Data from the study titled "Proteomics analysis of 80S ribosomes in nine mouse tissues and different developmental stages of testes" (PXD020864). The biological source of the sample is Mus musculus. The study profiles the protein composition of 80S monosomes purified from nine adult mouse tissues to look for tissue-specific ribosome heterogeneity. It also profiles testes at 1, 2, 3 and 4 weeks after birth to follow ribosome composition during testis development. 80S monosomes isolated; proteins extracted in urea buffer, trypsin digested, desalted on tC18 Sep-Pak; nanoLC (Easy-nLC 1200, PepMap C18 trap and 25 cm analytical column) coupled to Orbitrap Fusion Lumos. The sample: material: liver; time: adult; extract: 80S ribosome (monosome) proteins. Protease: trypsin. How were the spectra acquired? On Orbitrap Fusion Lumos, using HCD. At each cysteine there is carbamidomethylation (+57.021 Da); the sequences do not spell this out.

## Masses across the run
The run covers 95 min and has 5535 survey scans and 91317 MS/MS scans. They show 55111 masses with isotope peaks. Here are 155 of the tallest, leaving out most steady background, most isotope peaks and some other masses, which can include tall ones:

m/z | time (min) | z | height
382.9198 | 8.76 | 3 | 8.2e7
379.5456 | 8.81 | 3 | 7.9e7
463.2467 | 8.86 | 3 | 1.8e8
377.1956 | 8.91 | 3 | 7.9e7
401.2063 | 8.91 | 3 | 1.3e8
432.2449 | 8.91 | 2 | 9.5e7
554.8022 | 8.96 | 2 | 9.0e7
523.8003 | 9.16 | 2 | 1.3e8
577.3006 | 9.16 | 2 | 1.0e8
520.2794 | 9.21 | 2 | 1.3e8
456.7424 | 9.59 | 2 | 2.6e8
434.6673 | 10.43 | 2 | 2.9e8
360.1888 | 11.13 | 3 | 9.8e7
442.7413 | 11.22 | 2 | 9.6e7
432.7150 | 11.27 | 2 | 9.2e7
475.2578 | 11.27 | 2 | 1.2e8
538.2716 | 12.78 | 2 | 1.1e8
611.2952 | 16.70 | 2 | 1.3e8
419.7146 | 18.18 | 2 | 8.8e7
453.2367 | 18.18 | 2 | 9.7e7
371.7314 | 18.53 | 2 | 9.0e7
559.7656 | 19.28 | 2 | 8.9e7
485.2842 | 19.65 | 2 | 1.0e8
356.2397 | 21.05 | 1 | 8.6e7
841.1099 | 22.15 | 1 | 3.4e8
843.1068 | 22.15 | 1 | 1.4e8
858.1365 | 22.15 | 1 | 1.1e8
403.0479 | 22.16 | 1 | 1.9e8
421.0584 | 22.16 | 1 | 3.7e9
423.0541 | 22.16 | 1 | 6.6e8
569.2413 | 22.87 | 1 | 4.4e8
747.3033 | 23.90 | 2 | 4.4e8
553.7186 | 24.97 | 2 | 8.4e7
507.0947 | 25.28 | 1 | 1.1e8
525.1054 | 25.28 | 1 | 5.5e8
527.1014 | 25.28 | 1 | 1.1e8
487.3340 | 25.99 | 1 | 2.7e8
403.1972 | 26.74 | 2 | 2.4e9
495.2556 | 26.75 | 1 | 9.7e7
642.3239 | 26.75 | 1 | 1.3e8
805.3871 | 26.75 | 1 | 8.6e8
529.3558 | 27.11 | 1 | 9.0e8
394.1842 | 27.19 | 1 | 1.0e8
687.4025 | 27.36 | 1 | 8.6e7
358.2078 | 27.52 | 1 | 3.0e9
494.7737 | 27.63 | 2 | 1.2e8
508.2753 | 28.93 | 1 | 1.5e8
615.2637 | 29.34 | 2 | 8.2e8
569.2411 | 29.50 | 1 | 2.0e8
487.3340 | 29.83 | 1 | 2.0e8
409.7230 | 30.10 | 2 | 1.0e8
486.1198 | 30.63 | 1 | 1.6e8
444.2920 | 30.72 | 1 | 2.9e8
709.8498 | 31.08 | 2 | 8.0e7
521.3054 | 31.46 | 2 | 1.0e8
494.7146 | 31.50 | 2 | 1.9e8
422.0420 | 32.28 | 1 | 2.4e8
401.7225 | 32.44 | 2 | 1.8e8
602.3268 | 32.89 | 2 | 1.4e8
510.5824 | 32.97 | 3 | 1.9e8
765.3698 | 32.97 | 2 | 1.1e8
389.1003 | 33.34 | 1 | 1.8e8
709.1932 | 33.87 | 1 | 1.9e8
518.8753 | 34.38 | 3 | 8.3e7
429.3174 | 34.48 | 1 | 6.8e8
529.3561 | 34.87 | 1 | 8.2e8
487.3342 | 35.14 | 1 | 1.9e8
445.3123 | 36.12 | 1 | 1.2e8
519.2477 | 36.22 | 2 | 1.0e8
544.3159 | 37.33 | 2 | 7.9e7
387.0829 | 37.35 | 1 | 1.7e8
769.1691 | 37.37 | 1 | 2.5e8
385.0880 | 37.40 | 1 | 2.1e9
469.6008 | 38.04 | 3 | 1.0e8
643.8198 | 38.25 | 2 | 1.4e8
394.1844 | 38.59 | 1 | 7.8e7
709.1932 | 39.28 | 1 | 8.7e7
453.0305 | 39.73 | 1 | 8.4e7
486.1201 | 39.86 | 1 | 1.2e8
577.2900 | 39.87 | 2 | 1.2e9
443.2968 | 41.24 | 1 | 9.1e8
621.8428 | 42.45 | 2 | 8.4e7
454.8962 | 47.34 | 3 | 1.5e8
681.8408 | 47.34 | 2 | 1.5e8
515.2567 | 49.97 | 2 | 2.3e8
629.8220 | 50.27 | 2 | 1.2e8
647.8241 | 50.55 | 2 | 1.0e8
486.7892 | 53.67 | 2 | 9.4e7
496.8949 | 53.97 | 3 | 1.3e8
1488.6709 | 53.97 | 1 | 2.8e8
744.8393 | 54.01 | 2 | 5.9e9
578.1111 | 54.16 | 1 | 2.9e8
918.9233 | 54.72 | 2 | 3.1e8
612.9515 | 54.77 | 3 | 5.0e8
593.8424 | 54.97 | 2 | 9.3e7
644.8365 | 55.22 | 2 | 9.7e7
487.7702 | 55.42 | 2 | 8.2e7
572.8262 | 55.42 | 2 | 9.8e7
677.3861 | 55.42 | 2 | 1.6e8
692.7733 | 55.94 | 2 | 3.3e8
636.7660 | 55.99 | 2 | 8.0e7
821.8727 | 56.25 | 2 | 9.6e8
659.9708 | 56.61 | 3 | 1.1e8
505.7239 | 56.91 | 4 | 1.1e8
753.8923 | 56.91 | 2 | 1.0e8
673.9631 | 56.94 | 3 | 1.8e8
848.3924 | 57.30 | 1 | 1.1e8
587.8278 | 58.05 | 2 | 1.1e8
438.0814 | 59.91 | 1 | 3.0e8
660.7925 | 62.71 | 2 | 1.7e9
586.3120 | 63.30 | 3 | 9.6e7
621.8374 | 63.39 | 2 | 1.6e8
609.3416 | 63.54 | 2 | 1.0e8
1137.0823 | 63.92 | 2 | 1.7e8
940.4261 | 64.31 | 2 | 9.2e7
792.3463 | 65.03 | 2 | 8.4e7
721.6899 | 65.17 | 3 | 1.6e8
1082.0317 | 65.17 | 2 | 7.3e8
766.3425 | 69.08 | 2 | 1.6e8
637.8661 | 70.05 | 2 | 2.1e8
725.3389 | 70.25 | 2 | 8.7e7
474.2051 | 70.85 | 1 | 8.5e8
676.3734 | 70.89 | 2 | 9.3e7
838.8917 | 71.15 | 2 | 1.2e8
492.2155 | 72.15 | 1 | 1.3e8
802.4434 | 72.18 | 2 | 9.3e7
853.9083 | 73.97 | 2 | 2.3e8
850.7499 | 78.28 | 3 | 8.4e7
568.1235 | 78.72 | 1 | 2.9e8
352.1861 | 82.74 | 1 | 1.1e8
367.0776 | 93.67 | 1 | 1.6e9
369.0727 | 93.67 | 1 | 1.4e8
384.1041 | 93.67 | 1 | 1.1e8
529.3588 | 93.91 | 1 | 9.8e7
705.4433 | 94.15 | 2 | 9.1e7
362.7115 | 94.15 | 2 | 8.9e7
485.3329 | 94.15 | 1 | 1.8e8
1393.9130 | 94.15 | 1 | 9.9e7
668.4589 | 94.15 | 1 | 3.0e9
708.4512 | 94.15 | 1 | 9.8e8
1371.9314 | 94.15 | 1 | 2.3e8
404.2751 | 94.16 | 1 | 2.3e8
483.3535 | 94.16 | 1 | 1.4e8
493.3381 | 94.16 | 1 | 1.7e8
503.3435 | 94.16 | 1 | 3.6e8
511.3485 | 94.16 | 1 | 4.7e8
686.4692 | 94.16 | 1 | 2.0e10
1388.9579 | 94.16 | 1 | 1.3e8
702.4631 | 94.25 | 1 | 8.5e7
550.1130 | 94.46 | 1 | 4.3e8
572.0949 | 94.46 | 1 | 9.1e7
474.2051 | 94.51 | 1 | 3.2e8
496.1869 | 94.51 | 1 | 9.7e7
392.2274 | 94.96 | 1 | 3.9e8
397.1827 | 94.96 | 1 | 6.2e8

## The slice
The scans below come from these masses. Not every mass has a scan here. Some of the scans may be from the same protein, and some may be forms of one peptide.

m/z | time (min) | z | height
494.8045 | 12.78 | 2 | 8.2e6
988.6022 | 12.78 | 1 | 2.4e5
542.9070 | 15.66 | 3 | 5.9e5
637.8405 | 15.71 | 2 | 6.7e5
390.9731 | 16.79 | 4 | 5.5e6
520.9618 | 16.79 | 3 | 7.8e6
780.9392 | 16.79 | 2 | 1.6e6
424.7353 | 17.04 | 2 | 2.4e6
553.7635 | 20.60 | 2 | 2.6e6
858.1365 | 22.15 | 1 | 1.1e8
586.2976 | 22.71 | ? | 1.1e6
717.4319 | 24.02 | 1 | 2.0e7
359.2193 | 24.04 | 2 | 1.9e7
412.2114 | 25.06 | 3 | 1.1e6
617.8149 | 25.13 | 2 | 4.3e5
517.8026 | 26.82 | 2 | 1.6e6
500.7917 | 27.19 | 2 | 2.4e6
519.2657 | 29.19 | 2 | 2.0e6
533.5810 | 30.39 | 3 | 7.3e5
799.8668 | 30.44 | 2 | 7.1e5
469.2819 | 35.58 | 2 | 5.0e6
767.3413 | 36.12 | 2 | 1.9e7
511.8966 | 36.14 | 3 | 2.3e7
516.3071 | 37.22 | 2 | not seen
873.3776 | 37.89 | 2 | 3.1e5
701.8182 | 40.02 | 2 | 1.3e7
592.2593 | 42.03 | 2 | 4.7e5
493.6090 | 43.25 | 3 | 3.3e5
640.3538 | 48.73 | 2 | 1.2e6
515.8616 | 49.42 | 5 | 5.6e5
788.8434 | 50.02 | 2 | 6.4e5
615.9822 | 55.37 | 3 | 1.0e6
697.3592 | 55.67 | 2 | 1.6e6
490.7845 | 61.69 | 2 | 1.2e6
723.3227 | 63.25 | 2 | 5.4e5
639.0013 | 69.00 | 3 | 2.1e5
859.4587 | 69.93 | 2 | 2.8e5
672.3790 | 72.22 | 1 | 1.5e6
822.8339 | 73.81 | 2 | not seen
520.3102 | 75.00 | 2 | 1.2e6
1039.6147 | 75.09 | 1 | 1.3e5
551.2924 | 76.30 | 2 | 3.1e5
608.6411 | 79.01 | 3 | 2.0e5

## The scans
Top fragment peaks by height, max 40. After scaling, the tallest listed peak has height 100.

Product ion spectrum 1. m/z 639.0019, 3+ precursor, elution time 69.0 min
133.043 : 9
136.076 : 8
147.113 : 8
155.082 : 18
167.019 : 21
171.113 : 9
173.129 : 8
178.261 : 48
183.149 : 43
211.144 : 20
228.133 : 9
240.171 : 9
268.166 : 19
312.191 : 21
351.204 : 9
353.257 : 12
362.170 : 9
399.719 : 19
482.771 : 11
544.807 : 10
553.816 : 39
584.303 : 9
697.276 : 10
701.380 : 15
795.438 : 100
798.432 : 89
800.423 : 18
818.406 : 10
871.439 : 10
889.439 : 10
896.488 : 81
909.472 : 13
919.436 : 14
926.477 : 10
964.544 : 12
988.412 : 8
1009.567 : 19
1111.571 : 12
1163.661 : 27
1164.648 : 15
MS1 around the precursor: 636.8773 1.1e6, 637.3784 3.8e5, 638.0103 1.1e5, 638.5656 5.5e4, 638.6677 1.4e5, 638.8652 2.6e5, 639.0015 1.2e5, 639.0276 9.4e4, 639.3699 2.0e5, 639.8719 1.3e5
Ranking:
1) QLFDSAVGAVQPGPMLQR with an M+1 precursor - high, 90%
Fragment ions: 228.133 internal AVG, 399.719 y7²⁺, 701.380 y6, 798.432 y7, 818.406 b8, 871.439 b9-H2O, 889.439 b9, 909.472 y8-NH3, 926.477 y8

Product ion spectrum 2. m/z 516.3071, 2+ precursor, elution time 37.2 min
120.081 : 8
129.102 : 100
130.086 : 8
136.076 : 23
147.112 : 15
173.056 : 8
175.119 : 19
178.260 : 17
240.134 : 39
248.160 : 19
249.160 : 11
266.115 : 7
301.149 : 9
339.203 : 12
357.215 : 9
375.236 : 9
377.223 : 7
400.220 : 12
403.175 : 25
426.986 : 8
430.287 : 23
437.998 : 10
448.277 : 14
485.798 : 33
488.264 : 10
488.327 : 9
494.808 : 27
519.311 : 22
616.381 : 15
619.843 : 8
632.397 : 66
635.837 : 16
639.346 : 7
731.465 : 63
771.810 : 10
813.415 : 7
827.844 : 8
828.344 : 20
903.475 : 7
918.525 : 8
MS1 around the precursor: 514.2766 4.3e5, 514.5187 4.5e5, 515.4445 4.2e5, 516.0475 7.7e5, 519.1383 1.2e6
Ranking:
1) (+43.01)-EKVLATVTK - high, 85%
Fragment ions: 129.102 y1-H2O, 130.086 y1-NH3, 147.112 y1, 173.056 b1, 248.160 y2, 301.149 b2, 400.220 b3, 430.287 y8²⁺, 448.277 y4, 519.311 y5, 632.397 y6, 731.465 y7

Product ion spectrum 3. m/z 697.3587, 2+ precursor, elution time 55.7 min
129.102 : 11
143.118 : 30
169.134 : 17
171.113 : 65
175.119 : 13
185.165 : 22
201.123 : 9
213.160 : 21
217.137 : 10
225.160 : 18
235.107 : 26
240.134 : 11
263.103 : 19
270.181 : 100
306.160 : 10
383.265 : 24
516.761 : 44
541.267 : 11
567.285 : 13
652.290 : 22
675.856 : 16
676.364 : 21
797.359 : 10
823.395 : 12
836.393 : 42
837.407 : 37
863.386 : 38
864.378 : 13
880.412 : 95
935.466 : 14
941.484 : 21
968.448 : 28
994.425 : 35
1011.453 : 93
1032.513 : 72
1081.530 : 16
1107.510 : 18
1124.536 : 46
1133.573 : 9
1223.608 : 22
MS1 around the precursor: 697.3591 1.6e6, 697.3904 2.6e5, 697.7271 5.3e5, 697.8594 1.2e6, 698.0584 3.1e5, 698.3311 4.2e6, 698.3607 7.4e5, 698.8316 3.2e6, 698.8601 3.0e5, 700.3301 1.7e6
Ranking:
1) AVVLMGK(+43.01)NTMMR - high, 90%
Fragment ions: 143.118 a2, 171.113 b2, 175.119 y1, 185.165 internal VL-CO, 213.160 internal VL, 270.181 b3, 306.160 y2, 383.265 b4, 652.290 y5, 823.395 y6, 863.386 y7-NH3, 880.412 y7, 994.425 y8-NH3, 1011.453 y8, 1107.510 y9-NH3, 1124.536 y9, 1223.608 y10

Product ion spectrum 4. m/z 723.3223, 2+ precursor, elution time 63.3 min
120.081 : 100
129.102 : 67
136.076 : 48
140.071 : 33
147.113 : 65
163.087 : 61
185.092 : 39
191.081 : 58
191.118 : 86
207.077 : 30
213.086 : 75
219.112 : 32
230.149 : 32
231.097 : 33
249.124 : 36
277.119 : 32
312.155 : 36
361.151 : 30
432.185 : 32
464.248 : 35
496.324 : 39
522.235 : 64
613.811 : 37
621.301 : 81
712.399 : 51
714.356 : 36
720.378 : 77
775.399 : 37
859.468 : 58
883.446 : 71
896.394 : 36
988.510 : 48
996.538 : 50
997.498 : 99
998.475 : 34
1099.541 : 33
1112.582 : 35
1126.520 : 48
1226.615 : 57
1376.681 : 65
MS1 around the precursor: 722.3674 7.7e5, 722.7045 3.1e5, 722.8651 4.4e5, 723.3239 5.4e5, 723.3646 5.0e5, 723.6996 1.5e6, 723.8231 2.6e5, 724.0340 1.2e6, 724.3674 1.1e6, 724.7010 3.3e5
Ranking:
1) (+43.01)-FEEGGYVVCNTK - high, 85%
Fragment ions: 120.081 imm. F, 129.102 y1-H2O, 136.076 imm. Y, 147.113 y1, 163.087 a1, 191.081 b1, 230.149 y2-H2O, 522.235 y4, 621.301 y5, 720.378 y6, 1126.520 y10

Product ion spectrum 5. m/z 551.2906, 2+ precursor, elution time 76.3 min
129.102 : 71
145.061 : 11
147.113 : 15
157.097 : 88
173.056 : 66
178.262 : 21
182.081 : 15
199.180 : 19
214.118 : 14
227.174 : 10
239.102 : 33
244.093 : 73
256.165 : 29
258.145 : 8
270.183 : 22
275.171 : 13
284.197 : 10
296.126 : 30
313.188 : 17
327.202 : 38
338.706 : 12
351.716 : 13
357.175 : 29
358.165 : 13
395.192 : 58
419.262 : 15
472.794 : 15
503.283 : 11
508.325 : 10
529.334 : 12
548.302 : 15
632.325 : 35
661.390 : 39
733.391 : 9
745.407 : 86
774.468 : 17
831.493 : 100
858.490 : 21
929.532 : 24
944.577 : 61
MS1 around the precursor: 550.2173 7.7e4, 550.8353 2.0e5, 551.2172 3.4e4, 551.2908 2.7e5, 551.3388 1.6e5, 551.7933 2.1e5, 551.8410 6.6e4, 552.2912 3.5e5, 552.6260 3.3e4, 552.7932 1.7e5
Ranking:
1) (+43.01)-EAILEDLQK - high, 90%
Fragment ions: 129.102 y1-H2O, 145.061 a1, 147.113 y1, 173.056 b1, 244.093 b2, 258.145 y2-NH3, 275.171 y2, 357.175 b3, 503.283 y4, 632.325 y5, 745.407 y6, 858.490 y7, 929.532 y8

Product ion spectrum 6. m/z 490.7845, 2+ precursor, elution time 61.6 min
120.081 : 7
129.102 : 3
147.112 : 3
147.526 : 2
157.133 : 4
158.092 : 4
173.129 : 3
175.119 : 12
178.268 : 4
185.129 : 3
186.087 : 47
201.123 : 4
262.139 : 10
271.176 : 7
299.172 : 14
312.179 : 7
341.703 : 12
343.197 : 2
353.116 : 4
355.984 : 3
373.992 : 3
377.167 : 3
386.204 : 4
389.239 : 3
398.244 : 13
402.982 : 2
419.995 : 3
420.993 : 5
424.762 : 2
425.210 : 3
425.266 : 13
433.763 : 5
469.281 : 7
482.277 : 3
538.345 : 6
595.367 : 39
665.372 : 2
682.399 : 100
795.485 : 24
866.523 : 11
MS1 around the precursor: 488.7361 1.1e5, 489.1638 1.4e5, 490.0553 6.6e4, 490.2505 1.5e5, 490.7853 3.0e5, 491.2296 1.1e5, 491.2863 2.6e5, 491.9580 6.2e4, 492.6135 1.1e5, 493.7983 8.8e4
Ranking:
1) (+43.01)-AALSGLLHR - high, 85%
Fragment ions: 157.133 internal AL-CO, 158.092 a2, 173.129 internal LS-CO, 175.119 y1, 185.129 internal AL, 186.087 b2, 201.123 internal LS, 271.176 a3, 299.172 b3, 312.179 y2, 341.703 y6²⁺, 386.204 b4, 389.239 y7-H2O²⁺, 398.244 y7²⁺, 424.762 y8-H2O²⁺, 425.210 b5-H2O, 425.266 y3, 433.763 y8²⁺, 482.277 p-NH3²⁺, 538.345 y4, 595.367 y5, 665.372 y6-NH3, 682.399 y6, 795.485 y7, 866.523 y8

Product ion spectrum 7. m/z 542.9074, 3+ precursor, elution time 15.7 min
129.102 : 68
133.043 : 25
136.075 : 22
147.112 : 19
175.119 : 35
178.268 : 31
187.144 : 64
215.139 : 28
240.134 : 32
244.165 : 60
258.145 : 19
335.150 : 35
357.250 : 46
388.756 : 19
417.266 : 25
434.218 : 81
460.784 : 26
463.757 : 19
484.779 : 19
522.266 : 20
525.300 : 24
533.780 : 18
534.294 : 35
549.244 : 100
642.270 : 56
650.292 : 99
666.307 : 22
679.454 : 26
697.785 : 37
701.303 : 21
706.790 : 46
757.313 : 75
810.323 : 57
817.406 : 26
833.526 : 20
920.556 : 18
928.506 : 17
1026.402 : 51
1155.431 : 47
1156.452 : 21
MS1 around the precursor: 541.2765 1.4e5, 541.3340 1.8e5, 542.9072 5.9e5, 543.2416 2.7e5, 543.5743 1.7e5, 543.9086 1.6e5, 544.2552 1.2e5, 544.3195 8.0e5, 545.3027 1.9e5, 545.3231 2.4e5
Ranking:
1) LTEKESECTDVCR - very high, 99%
Fragment ions: 133.043 imm. C(cam), 175.119 y1, 187.144 a2, 215.139 b2, 240.134 internal EK-H2O, 258.145 internal EK, 335.150 y2, 434.218 y3, 549.244 y4, 642.270 y10²⁺, 650.292 y5, 697.785 y11-H2O²⁺, 706.790 y11²⁺, 757.313 y12²⁺, 810.323 y6, 1026.402 y8, 1155.431 y9

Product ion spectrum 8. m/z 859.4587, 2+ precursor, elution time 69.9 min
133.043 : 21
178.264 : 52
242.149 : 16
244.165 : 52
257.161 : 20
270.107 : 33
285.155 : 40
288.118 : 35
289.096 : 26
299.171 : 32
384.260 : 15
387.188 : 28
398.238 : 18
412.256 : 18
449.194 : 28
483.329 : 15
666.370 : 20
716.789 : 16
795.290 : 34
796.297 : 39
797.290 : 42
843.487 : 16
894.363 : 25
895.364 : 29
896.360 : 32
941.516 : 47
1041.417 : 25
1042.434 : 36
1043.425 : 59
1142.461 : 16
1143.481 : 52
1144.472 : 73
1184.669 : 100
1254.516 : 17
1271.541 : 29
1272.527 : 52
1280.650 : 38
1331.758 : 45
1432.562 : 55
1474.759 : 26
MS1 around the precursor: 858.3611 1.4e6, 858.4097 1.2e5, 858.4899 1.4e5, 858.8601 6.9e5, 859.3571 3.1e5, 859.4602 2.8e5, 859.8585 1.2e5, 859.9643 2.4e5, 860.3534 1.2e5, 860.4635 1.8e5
Ranking:
1) GTEVFPMLGSVLKDPK - high, 90%
Fragment ions: 244.165 y2, 270.107 b3-H2O, 288.118 b3, 387.188 b4, 666.370 y12²⁺, 843.487 y8, 1184.669 y11, 1331.758 y12, 1474.759 b14

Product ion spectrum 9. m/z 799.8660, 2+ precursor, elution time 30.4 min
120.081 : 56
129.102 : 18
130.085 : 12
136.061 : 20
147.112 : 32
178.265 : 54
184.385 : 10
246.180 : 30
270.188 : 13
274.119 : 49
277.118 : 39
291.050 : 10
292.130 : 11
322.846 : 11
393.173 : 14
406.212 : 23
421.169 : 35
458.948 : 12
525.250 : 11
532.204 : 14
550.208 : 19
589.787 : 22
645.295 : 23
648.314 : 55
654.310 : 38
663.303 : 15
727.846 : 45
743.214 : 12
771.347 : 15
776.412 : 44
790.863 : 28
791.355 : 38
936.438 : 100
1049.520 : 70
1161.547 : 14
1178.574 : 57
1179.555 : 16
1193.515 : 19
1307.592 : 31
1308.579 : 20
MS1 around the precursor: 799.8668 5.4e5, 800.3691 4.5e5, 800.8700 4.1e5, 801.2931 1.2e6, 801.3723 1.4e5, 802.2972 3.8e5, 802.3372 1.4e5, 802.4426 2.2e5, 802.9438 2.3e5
Ranking:
1) GSFEELCKNQCVK - very high, 99%
Fragment ions: 120.081 imm. F, 129.102 y1-H2O, 130.085 y1-NH3, 147.112 y1, 246.180 y2, 274.119 b3-H2O, 277.118 internal FE, 292.130 b3, 406.212 y3, 421.169 b4, 532.204 b5-H2O, 550.208 b5, 589.787 y9²⁺, 645.295 b6-H2O, 648.314 y5, 654.310 y10²⁺, 663.303 b6, 727.846 y11²⁺, 771.347 y12²⁺, 776.412 y6, 790.863 p-H2O²⁺, 791.355 p-NH3²⁺, 936.438 y7, 1049.520 y8, 1161.547 y9-NH3, 1178.574 y9, 1193.515 b10, 1307.592 y10

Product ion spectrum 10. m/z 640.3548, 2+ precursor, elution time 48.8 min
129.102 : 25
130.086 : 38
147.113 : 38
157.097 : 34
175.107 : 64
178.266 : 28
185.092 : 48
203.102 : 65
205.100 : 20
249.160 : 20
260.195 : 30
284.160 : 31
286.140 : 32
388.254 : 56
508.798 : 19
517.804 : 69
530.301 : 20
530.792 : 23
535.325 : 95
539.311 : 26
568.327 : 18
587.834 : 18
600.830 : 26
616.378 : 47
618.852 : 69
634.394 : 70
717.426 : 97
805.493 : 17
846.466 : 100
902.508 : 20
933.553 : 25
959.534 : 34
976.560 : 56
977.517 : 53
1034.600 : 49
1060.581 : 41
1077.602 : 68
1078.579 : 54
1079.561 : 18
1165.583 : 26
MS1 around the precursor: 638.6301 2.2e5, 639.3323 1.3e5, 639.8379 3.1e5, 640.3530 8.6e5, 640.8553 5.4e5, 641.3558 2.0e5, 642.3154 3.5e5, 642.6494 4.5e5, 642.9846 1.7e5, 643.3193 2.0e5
Ranking:
1) TTTGNK(+43.01)VFGALK - high, 90%
Fragment ions: 129.102 y1-H2O, 130.086 y1-NH3, 147.113 y1, 175.107 a2, 185.092 b2-H2O, 203.102 b2, 260.195 y2, 286.140 b3-H2O, 388.254 y4, 530.301 y10-H2O²⁺, 530.792 y10-NH3²⁺, 535.325 y5, 539.311 y10²⁺, 634.394 y6, 805.493 y7, 902.508 y8-NH3, 959.534 y9-NH3, 976.560 y9, 1060.581 y10-NH3, 1077.602 y10

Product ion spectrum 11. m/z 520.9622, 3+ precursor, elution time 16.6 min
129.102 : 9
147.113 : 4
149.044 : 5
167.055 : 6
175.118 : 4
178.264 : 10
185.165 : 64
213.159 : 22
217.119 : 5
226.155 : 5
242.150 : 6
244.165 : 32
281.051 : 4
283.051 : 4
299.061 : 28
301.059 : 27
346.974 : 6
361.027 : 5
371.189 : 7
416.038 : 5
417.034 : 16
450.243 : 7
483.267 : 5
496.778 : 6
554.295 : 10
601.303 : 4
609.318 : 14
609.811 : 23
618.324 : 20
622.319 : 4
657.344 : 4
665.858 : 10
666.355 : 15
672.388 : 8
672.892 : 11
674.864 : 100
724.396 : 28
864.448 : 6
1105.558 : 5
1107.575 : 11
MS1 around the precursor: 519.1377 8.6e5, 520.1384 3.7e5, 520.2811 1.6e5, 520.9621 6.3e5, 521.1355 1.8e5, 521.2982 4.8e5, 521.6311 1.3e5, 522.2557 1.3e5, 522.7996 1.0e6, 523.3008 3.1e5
Ranking:
1) LVIQDKNKYNTPK - very high, 99%
Fragment ions: 129.102 y1-H2O, 147.113 y1, 185.165 a2, 213.159 b2, 226.155 y2-H2O, 242.150 internal IQ, 244.165 y2, 450.243 y11³⁺, 483.267 y12³⁺, 496.778 y8²⁺, 554.295 y9²⁺, 609.318 y10-H2O²⁺, 609.811 y10-NH3²⁺, 618.324 y10²⁺, 622.319 y5, 665.858 y11-H2O²⁺, 666.355 y11-NH3²⁺, 674.864 y11²⁺, 724.396 y12²⁺, 1107.575 y9

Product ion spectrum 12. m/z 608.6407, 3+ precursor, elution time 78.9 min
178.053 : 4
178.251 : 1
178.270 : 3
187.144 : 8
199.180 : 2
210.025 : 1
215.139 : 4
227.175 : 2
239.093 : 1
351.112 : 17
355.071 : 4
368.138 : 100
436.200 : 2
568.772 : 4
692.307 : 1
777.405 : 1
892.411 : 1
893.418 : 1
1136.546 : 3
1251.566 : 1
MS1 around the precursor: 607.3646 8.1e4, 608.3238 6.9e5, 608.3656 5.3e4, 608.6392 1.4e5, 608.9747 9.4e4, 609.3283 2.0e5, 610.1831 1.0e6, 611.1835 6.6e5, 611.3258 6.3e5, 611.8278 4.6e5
Ranking:
1) TIILMDPFDDDLMKR with an M+1 precursor - high, 90%
Fragment ions: 187.144 a2, 215.139 b2, 568.772 y9²⁺, 777.405 y6, 892.411 y7, 893.418 y7 13C, 1136.546 y9, 1251.566 y10

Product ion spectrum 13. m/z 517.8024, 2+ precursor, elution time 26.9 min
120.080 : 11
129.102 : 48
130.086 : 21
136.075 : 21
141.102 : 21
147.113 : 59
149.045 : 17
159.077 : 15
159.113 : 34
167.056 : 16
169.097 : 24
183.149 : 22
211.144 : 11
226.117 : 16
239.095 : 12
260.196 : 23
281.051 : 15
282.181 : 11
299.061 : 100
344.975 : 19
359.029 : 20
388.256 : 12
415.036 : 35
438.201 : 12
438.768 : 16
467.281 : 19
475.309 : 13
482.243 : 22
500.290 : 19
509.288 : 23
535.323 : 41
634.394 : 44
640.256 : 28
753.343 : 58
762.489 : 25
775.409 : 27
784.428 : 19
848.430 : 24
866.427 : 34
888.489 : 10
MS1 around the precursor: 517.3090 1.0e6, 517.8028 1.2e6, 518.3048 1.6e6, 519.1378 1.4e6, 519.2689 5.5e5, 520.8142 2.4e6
Against scan 10, this peptide measures about 245.10 Da lighter. Shared peaks include scan 10's y1, y2, y4, y5 and y6.
Ranking:
1) TGNKVFGALK - very high, 99%
Fragment ions: 120.080 imm. F, 129.102 y1-H2O, 130.086 y1-NH3, 147.113 y1, 159.077 b2, 260.196 y2, 388.256 y4, 438.768 y8²⁺, 467.281 y9²⁺, 500.290 b5, 509.288 p-NH3²⁺, 535.323 y5, 634.394 y6, 762.489 y7, 775.409 b8, 888.489 b9

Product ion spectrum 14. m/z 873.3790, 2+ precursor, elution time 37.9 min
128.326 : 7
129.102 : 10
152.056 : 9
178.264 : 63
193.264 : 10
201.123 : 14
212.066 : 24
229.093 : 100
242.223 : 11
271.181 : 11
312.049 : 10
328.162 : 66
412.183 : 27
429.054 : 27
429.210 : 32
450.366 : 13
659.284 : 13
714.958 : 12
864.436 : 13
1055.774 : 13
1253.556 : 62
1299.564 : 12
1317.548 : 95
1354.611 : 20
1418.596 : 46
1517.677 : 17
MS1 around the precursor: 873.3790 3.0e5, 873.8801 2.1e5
Ranking:
1) NNVTPDM(+15.99)MEEMYKK - very low, 20%
2) NNVTPDMM(+15.99)EEMYKK - very low, 20%
3) NNVTPDMMEEM(+15.99)YKK - very low, 20%
Fragment ions (top candidate): 129.102 y1-H2O, 201.123 internal VT, 212.066 b2-NH3, 229.093 b2, 328.162 b3, 412.183 b4-NH3, 429.210 b4, 659.284 y10²⁺, 1253.556 y10-CH4SO, 1299.564 y10-H2O, 1317.548 y10, 1354.611 y11-CH4SO, 1418.596 y11, 1517.677 y12

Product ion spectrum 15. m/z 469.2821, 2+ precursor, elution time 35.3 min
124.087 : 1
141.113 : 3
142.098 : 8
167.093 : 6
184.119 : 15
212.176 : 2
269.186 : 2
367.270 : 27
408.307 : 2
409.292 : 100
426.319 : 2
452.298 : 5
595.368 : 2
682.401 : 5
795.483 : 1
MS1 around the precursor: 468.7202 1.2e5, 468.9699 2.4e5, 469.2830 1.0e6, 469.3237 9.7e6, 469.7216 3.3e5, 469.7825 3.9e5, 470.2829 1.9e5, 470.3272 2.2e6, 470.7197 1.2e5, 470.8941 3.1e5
Against scan 6, the neutral mass is about 43.00 Da lighter. Recurring here: scan 6's y5, y6 and y7.
Ranking:
1) AALSGLLHR - high, 90%
Fragment ions: 595.368 y5, 682.401 y6, 795.483 y7

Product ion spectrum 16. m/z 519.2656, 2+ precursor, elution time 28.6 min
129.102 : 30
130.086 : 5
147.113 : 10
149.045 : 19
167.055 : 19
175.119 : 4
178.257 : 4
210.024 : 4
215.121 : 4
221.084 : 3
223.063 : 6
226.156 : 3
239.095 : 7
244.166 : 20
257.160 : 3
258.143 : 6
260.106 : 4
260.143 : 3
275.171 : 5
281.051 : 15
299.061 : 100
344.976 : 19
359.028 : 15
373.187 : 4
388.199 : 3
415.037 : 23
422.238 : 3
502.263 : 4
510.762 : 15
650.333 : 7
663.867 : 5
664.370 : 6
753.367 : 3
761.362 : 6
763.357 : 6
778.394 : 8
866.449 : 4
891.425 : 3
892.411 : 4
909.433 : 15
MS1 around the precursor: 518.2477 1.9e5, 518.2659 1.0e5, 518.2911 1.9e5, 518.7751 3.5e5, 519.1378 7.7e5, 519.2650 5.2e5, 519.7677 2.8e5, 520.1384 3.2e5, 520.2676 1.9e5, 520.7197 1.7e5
Ranking:
1) KMQMPFQK - very high, 99%
Fragment ions: 129.102 y1-H2O, 130.086 y1-NH3, 147.113 y1, 257.160 y2-H2O, 258.143 y2-NH3, 260.143 b2, 275.171 y2, 373.187 internal PFQ, 388.199 b3, 422.238 y3, 502.263 y4-NH3, 650.333 y5, 761.362 y6-NH3, 763.357 b6, 778.394 y6, 891.425 b7, 892.411 y7-NH3, 909.433 y7

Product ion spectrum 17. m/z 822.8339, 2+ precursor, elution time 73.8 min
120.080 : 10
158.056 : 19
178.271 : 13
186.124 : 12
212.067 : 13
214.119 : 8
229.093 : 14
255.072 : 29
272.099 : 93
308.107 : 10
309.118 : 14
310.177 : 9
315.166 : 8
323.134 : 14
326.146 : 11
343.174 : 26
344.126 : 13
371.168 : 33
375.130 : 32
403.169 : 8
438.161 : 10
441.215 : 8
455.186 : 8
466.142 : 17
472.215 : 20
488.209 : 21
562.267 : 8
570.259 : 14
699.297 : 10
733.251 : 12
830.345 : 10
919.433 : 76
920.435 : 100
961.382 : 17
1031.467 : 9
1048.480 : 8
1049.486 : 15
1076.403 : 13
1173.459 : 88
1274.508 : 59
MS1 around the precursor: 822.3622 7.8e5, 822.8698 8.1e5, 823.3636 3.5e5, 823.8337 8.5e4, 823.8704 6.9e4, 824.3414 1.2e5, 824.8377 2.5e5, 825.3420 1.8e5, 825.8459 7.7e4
Ranking:
1) (+43.01)-NNVTPDMMEEMYK - high, 90%
Fragment ions: 158.056 b1, 186.124 internal NV-CO, 214.119 internal NV, 255.072 b2-NH3, 272.099 b2, 310.177 y2, 315.166 internal NVT, 343.174 a3, 344.126 internal PDM, 371.168 b3, 441.215 y3, 455.186 b4-NH3, 472.215 b4, 570.259 y4, 699.297 y5, 733.251 internal PDMMEE, 830.345 y6, 961.382 y7, 1076.403 y8, 1173.459 y9, 1274.508 y10

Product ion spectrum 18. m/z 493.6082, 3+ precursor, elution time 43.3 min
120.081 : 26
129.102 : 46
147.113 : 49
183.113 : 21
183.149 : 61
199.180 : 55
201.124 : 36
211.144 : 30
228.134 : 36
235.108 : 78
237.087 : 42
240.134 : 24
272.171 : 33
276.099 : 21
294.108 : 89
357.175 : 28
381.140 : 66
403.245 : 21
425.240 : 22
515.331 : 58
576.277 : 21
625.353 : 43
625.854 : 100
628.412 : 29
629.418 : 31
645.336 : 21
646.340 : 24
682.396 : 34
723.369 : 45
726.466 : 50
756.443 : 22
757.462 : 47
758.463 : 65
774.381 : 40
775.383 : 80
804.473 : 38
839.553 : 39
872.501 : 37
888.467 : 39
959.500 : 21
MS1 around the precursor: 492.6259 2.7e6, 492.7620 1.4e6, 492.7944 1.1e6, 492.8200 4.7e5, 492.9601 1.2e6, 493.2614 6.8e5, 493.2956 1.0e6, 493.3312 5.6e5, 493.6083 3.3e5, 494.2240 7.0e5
Ranking:
1) KNDAFVPFSIGKR - low, 60%
Fragment ions: 120.081 imm. F, 272.171 y5-NH3²⁺, 576.277 b5, 804.473 y7

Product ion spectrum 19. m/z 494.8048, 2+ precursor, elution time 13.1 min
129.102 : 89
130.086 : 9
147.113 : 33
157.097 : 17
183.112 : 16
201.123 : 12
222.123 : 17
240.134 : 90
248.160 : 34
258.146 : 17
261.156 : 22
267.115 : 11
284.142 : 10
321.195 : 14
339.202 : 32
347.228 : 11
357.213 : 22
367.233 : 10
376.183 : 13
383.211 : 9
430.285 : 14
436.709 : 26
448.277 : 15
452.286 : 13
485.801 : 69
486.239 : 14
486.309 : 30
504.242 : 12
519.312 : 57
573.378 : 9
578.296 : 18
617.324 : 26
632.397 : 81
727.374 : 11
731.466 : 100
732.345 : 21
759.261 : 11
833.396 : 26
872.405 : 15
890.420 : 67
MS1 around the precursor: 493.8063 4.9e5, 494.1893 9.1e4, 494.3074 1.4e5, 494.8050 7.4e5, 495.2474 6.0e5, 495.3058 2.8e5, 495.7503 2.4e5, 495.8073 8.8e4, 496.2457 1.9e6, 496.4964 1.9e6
Against scan 2, the neutral mass is about 43.00 Da lighter. Recurring here: that scan's y1, y2, y4, y5, y6, y7 and y8²⁺. Moved by the same mass: scan 2's b2 to 258.146, b3 to 357.213.
Ranking:
1) EKVLATVTK - very high, 99%
Fragment ions: 129.102 y1-H2O, 130.086 y1-NH3, 147.113 y1, 183.112 internal TV-H2O, 201.123 internal TV, 240.134 b2-H2O, 248.160 y2, 258.146 b2, 339.202 b3-H2O, 347.228 y3, 357.213 b3, 430.285 y8²⁺, 448.277 y4, 452.286 b4-H2O, 485.801 p-H2O²⁺, 519.312 y5, 632.397 y6, 731.466 y7
Apparently also in the isolation window: VGTDIQDNK [z=2] - 157.097 b2, 261.156 y2, 376.183 y3, 504.242 y4, 617.324 y5, 833.396 y7, 890.420 y8

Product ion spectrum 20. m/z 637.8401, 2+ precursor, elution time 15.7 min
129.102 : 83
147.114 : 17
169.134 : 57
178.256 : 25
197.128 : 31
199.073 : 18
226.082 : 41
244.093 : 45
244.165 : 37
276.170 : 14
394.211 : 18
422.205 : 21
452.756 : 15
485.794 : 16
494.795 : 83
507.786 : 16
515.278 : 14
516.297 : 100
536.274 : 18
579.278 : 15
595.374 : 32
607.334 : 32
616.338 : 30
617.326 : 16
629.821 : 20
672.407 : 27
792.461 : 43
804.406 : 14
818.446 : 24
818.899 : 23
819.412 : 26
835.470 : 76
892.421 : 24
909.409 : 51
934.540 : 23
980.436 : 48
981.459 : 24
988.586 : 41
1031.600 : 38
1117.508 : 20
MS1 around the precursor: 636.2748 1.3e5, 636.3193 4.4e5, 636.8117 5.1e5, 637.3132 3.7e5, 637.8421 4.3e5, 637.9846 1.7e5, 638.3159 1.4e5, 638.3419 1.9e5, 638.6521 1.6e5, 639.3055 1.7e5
Ranking:
1) ENPVYEK(+43.01)KPK - low, 50%
2) ENPVYEKK(+43.01)PK - low, 40%
Fragment ions (top candidate): 129.102 y1-H2O, 147.114 y1, 226.082 b2-H2O, 244.093 b2, 244.165 y2, 422.205 b4-H2O, 507.786 y8-NH3²⁺, 516.297 y8²⁺, 672.407 y5, 818.446 y6-NH3, 835.470 y6, 934.540 y7, 1031.600 y8

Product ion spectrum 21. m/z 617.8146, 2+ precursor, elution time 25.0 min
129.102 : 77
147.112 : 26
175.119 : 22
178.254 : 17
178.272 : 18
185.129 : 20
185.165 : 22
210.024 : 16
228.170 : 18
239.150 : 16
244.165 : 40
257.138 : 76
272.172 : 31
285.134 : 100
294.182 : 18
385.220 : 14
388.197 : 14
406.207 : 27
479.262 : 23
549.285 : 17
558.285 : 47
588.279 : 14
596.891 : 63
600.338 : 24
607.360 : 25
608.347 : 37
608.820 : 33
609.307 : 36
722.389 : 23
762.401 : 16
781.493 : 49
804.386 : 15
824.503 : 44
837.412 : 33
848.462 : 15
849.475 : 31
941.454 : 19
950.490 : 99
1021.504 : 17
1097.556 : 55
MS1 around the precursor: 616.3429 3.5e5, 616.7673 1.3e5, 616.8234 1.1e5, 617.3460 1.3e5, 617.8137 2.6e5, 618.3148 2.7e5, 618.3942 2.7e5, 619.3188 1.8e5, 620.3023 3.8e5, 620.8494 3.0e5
Ranking:
1) HFLDDKGQFK - very high, 99%
Fragment ions: 129.102 y1-H2O, 147.112 y1, 257.138 a2, 285.134 b2, 294.182 y2, 479.262 y4, 549.285 y9²⁺, 607.360 y5, 608.820 p-H2O²⁺, 609.307 p-NH3²⁺, 722.389 y6, 837.412 y7, 941.454 b8, 950.490 y8, 1097.556 y9

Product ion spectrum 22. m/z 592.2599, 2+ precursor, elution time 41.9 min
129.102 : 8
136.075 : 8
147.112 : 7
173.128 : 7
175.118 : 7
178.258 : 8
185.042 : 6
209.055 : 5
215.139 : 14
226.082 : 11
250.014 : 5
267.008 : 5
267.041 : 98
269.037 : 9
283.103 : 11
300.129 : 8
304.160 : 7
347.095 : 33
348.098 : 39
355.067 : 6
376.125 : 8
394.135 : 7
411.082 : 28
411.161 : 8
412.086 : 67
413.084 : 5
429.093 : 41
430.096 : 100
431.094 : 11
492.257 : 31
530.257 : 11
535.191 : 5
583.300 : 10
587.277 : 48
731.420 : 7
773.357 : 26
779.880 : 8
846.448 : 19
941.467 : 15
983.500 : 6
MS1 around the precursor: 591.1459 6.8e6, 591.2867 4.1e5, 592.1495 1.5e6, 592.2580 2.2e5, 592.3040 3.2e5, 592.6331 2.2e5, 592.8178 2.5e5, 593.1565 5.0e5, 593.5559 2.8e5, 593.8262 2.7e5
Ranking:
1) (-17.03)-QNGQWGPEER - very high, 99%
Fragment ions: 175.118 y1, 209.055 b2-NH3, 226.082 b2, 283.103 b3, 304.160 y2, 394.135 b4-NH3, 411.161 b4, 530.257 y4, 587.277 y5, 773.357 y6

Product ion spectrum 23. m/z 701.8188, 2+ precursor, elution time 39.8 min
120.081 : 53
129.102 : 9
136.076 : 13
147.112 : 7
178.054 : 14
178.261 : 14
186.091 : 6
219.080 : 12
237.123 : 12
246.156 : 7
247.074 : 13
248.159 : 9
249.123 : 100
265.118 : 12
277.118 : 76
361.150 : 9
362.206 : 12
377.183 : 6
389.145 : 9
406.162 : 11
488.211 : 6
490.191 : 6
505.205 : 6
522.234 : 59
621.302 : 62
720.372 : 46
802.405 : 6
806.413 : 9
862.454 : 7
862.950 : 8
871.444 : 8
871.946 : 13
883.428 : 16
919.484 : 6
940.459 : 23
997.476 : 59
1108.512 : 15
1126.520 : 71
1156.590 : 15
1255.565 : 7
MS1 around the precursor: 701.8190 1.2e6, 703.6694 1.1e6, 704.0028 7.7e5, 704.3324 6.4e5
Relative to scan 4, this peptide measures about 43.01 Da lighter. Recurring here: scan 4's y1, y4, y5, y6 and y10.
Ranking:
1) FEEGGYVVCNTK - very high, 99%
Fragment ions: 120.081 imm. F, 129.102 y1-H2O, 136.076 imm. Y, 147.112 y1, 248.159 y2, 249.123 a2, 277.118 b2, 362.206 y3, 377.183 internal GGYV, 406.162 b3, 505.205 y4-NH3, 522.234 y4, 621.302 y5, 720.372 y6, 883.428 y7, 940.459 y8, 997.476 y9, 1108.512 y10-H2O, 1126.520 y10, 1255.565 y11

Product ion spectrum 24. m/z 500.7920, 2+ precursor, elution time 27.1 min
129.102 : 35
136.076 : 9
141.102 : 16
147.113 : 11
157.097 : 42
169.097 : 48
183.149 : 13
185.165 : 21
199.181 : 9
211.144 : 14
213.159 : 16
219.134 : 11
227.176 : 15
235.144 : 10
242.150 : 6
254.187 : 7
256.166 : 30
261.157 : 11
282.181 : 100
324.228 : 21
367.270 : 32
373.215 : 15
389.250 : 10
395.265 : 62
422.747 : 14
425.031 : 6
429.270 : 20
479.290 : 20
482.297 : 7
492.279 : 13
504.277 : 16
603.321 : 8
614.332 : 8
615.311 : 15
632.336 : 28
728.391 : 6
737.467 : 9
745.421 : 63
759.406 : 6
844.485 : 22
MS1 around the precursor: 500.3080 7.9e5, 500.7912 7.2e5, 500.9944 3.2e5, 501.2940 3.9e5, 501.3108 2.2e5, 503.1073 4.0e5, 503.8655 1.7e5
Ranking:
1) (+43.01)-LVIQDKNK - high, 85%
Fragment ions: 129.102 a1, 147.113 y1, 157.097 b1, 185.165 internal VI-CO, 213.159 internal VI, 242.150 internal IQ, 256.166 b2, 261.157 y2, 373.215 y6²⁺, 389.250 y3, 422.747 y7²⁺, 492.279 p-NH3²⁺, 504.277 y4, 614.332 y5-H2O, 615.311 y5-NH3, 632.336 y5, 728.391 y6-NH3, 745.421 y6, 844.485 y7

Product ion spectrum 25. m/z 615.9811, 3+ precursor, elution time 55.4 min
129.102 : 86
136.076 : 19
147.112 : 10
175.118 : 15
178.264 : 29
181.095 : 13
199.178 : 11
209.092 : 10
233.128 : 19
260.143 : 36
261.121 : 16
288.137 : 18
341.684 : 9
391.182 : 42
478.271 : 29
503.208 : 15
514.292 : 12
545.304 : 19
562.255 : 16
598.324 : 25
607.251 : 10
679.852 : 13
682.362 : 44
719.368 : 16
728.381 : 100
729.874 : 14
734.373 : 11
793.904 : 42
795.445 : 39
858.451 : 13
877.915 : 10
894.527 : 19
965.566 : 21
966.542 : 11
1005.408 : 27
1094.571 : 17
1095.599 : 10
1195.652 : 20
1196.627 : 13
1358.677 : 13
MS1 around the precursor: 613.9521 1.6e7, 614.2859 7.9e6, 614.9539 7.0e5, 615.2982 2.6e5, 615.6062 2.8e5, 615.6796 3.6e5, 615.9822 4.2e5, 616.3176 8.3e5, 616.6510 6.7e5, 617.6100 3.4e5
Ranking:
1) MKMPYTEAVIHEIQR - very high, 99%
Fragment ions: 136.076 imm. Y, 175.118 y1, 233.128 internal PY-CO, 260.143 b2, 261.121 internal PY, 341.684 y5²⁺, 391.182 b3, 545.304 y4, 598.324 y10²⁺, 679.852 y11²⁺, 682.362 y5, 719.368 y12-H2O²⁺, 728.381 y12²⁺, 793.904 y13²⁺, 795.445 y6, 1195.652 y10

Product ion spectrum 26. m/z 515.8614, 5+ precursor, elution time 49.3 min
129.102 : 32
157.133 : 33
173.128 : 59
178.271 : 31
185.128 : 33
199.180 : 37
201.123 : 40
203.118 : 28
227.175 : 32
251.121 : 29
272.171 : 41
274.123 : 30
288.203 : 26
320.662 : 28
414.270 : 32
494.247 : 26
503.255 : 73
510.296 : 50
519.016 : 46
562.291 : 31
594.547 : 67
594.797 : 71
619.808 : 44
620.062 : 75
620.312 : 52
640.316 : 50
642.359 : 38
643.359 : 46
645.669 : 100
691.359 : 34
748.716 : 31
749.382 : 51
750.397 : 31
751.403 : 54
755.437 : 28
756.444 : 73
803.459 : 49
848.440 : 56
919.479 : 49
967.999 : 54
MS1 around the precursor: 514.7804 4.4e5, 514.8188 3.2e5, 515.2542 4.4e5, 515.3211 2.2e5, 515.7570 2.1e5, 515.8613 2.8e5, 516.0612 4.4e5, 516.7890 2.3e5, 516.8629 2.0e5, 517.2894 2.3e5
Ranking:
1) VTMATHPDGFRLEGPLAAAHSSGPR - high, 90%
Fragment ions: 173.128 a2, 201.123 b2, 272.171 y2, 320.662 y6²⁺, 503.255 y5, 640.316 y6, 645.669 y19³⁺, 691.359 y20³⁺, 748.716 y22³⁺, 751.403 y15-NH3²⁺, 919.479 y18²⁺, 967.999 y19²⁺

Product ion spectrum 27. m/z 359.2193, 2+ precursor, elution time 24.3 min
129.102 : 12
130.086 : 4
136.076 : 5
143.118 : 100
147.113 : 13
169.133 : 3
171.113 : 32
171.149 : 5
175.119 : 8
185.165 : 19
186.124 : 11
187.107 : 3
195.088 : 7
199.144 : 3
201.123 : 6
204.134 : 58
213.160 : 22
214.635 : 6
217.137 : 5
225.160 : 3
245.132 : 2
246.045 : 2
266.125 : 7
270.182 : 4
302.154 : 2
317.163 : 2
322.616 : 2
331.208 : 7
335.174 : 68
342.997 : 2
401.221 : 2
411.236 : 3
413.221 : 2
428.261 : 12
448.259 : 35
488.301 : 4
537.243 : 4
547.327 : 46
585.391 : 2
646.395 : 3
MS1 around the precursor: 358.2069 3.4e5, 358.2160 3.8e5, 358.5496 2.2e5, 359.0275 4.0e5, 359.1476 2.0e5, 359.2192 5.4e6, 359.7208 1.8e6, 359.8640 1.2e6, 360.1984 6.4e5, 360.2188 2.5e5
Against scan 3, the neutral mass is about 676.28 Da lighter. Shared peaks include that scan's b2 and b3. Moved by the same mass: that scan's y6 to 147.113 (y1 here), y7 to 204.134 (y2 here), y8 to 335.174 (y3 here), y9 to 448.259 (y4 here), y10 to 547.327 (y5 here).
Ranking:
1) AVVLMGK - very high, 99%
Fragment ions: 129.102 y1-H2O, 130.086 y1-NH3, 143.118 a2, 147.113 y1, 171.113 b2, 171.149 internal VV-CO, 185.165 internal VL-CO, 186.124 y2-H2O, 187.107 y2-NH3, 199.144 internal VV, 204.134 y2, 213.160 internal VL, 217.137 internal LM-CO, 245.132 internal LM, 270.182 b3, 302.154 internal LMG, 317.163 y3-H2O, 335.174 y3, 401.221 internal VLMG, 448.259 y4, 547.327 y5, 646.395 y6

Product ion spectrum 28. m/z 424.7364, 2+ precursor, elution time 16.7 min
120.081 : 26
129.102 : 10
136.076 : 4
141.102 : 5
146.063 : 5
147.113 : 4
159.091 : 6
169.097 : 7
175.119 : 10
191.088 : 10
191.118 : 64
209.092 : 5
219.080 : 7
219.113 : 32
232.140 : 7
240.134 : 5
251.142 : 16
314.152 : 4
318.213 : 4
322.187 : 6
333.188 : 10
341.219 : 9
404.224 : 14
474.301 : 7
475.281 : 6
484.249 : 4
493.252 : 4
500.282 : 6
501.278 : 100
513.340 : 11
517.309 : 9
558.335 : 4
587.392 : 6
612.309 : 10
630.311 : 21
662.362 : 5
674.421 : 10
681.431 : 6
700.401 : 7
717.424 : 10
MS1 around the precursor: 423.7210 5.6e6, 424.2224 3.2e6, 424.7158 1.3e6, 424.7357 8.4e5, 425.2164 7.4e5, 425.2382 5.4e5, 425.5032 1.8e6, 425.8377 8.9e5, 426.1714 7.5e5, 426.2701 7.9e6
Ranking:
1) MSLAQK(+43.01)K - low, 40%
Fragment ions: 129.102 y1-H2O, 147.113 y1, 191.088 a2, 219.080 b2, 314.152 b3-H2O, 318.213 y2, 500.282 y4-NH3, 517.309 y4, 700.401 y6-NH3, 717.424 y6

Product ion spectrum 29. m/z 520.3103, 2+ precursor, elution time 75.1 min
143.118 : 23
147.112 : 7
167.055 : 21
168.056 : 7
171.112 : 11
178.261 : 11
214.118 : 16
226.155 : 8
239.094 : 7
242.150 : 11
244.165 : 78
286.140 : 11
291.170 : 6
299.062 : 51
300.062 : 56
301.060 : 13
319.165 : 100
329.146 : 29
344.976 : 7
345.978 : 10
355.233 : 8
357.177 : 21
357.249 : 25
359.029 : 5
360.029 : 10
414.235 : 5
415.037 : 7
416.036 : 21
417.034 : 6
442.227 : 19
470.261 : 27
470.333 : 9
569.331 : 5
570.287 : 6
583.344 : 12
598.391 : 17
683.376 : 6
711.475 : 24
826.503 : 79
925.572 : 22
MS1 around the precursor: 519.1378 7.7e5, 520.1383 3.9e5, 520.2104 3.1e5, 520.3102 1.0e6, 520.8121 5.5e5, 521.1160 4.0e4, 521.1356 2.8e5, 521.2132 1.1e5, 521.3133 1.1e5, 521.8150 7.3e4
Ranking:
1) (+43.01)-AVDLQILPK - high, 85%
Fragment ions: 147.112 y1, 214.118 b2, 226.155 y2-H2O, 242.150 internal LQ, 244.165 y2, 329.146 b3, 355.233 internal LQI, 357.177 internal DLQ, 357.249 y3, 414.235 a4, 442.227 b4, 470.261 internal DLQI, 470.333 y4, 570.287 b5, 598.391 y5, 683.376 b6, 711.475 y6, 826.503 y7, 925.572 y8

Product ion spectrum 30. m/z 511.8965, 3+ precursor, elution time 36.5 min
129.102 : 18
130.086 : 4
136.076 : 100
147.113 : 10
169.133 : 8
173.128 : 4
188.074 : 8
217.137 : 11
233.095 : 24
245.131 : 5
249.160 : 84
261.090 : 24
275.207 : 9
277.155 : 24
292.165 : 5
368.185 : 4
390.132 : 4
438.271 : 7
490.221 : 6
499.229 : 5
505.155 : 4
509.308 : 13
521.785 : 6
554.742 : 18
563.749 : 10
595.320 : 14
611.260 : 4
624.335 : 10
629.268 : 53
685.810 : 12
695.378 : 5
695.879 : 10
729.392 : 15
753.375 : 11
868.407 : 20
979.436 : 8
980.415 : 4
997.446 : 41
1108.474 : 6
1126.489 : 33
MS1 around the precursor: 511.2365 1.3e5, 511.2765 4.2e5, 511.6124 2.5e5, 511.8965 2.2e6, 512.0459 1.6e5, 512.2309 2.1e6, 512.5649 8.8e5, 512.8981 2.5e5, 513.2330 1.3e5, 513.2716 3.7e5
Ranking:
1) YLMEEDEDAYKK - very high, 99%
Fragment ions: 129.102 y1-H2O, 130.086 y1-NH3, 136.076 imm. Y, 147.113 y1, 217.137 internal LM-CO, 233.095 internal ME-CO, 245.131 internal LM, 249.160 a2, 261.090 internal ME, 275.207 y2, 277.155 b2, 292.165 internal YK, 368.185 y6-H2O²⁺, 390.132 internal MEE, 438.271 y3, 490.221 y8-H2O²⁺, 499.229 y8²⁺, 509.308 y4, 554.742 y9-H2O²⁺, 563.749 y9²⁺, 624.335 y5, 629.268 y10²⁺, 685.810 y11²⁺, 753.375 y6, 868.407 y7, 979.436 y8-H2O, 980.415 y8-NH3, 997.446 y8, 1108.474 y9-H2O, 1126.489 y9

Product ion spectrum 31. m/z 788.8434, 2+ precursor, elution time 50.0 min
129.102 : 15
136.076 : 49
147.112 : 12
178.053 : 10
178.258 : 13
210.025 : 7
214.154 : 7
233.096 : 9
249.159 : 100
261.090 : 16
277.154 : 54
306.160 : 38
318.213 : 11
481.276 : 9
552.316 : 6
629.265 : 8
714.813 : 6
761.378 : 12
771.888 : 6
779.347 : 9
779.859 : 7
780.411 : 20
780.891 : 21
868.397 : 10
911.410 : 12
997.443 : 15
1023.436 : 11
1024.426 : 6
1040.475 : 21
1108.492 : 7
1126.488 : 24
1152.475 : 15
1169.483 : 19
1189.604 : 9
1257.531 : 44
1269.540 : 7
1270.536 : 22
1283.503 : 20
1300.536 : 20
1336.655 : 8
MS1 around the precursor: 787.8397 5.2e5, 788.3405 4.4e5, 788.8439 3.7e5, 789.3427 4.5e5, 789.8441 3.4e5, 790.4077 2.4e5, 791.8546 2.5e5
Compared with scan 30, the neutral mass is about 43.00 Da heavier. The peaks in common include scan 30's b2 and y1. Shifted by that mass: scan 30's y2 to 318.213, y3 to 481.276, y4 to 552.316, y7 to 911.410, y9 to 1169.483.
Ranking:
1) YLMEEDEDAYK(+43.01)K - high, 90%
Fragment ions: 129.102 y1-H2O, 136.076 imm. Y, 147.112 y1, 233.096 internal ME-CO, 249.159 a2, 261.090 internal ME, 277.154 b2, 318.213 y2, 481.276 y3, 552.316 y4, 911.410 y7, 1152.475 y9-NH3, 1169.483 y9, 1283.503 y10-NH3, 1300.536 y10

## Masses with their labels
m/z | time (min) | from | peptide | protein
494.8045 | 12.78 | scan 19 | EKVLATVTK | Rpl6
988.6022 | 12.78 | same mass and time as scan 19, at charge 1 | EKVLATVTK | Rpl6
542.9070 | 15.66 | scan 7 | LTEKESECTDVCR | Slco1a1
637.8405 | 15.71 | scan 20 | ENPVYEK(+43.01)KPK (site uncertain) | Rpl5
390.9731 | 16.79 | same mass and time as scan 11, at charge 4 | LVIQDKNKYNTPK | Rpl5
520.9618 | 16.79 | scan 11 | LVIQDKNKYNTPK | Rpl5
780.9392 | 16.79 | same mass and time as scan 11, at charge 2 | LVIQDKNKYNTPK | Rpl5
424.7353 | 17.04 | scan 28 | MSLAQK(+43.01)K (only a guess) | Rpl5, if the peptide is right
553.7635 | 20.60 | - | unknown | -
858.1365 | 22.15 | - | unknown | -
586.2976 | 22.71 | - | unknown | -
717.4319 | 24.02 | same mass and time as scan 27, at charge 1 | AVVLMGK | Rplp0
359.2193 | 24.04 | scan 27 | AVVLMGK | Rplp0
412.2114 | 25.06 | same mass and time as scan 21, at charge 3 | HFLDDKGQFK | Cyp2a5 (or a close relative)
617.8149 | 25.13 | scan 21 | HFLDDKGQFK | Cyp2a5 (or a close relative)
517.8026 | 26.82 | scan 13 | TGNKVFGALK | Rpl5
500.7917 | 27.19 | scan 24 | (+43.01)-LVIQDKNK | Rpl5
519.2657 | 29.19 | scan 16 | KMQMPFQK | Lgals9
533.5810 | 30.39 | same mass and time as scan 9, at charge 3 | GSFEELCKNQCVK | Acsl5
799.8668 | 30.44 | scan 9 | GSFEELCKNQCVK | Acsl5
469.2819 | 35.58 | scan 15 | AALSGLLHR | Hadhb
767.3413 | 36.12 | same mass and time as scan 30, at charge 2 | YLMEEDEDAYKK | Rpl5
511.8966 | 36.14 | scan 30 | YLMEEDEDAYKK | Rpl5
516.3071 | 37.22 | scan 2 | (+43.01)-EKVLATVTK | Rpl6
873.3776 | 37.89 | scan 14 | NNVTPDM(+15.99)MEEMYKK (only a guess) | Rpl5, if the peptide is right
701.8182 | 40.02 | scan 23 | FEEGGYVVCNTK | Lgals9
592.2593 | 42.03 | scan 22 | (-17.03)-QNGQWGPEER | Lgals9
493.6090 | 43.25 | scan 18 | KNDAFVPFSIGKR (uncertain) | Cyp2a5, if the peptide is right
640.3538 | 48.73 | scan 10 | TTTGNK(+43.01)VFGALK | Rpl5
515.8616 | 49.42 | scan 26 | VTMATHPDGFRLEGPLAAAHSSGPR | Aspdh
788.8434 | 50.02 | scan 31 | YLMEEDEDAYK(+43.01)K | Rpl5
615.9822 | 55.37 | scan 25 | MKMPYTEAVIHEIQR | Cyp2a5 (or a close relative)
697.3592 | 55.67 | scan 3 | AVVLMGK(+43.01)NTMMR | Rplp0
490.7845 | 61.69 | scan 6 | (+43.01)-AALSGLLHR | Hadhb
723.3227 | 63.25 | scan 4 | (+43.01)-FEEGGYVVCNTK | Lgals9
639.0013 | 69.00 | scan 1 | QLFDSAVGAVQPGPMLQR with an M+1 precursor | Glyctk
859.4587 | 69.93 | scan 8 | GTEVFPMLGSVLKDPK | Cyp2a5 (or a close relative)
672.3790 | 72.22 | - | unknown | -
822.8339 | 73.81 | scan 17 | (+43.01)-NNVTPDMMEEMYK | Rpl5
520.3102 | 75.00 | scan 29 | (+43.01)-AVDLQILPK | Rpl6
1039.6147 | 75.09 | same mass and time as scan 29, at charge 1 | (+43.01)-AVDLQILPK | Rpl6
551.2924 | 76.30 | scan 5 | (+43.01)-EAILEDLQK | Acsl5
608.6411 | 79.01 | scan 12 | TIILMDPFDDDLMKR with an M+1 precursor | Acsl5

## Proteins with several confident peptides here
- Scans 2, 19 and 29: 2 peptides of Large ribosomal subunit protein eL6 (Rpl6, P47911). These scans cover residues 94-102 and 260-268 of its 296 residues.
- Scans 3 and 27: 2 peptides of Large ribosomal subunit protein uL10 (Rplp0, P14869). These scans cover residues 51-62 of its 317 residues.
- Scans 4, 16, 22 and 23: 3 peptides of Galectin-9 (Lgals9, O08573). These scans cover residues 65-94 of its 353 residues.
- Scans 5, 9 and 12: 3 peptides of Long-chain-fatty-acid--CoA ligase 5 (Acsl5, Q8JZR0). These scans cover residues 208-222 and 604-625 of its 683 residues.
- Scans 8, 21 and 25: 3 peptides of Cytochrome P450 2A5 (Cyp2a5, P20852). These scans cover residues 347-361, 388-403 and 415-424 of its 494 residues. Each could also come from a close relative. Scan 18 may belong here too.
- Scans 10, 11, 13, 17, 20, 24, 30 and 31: 7 peptides of Large ribosomal subunit protein uL18 (Rpl5, P47962). These scans cover residues 36-48, 153-164, 210-221, 229-241 and 249-258 of its 297 residues. Scans 14 and 28 may belong here too.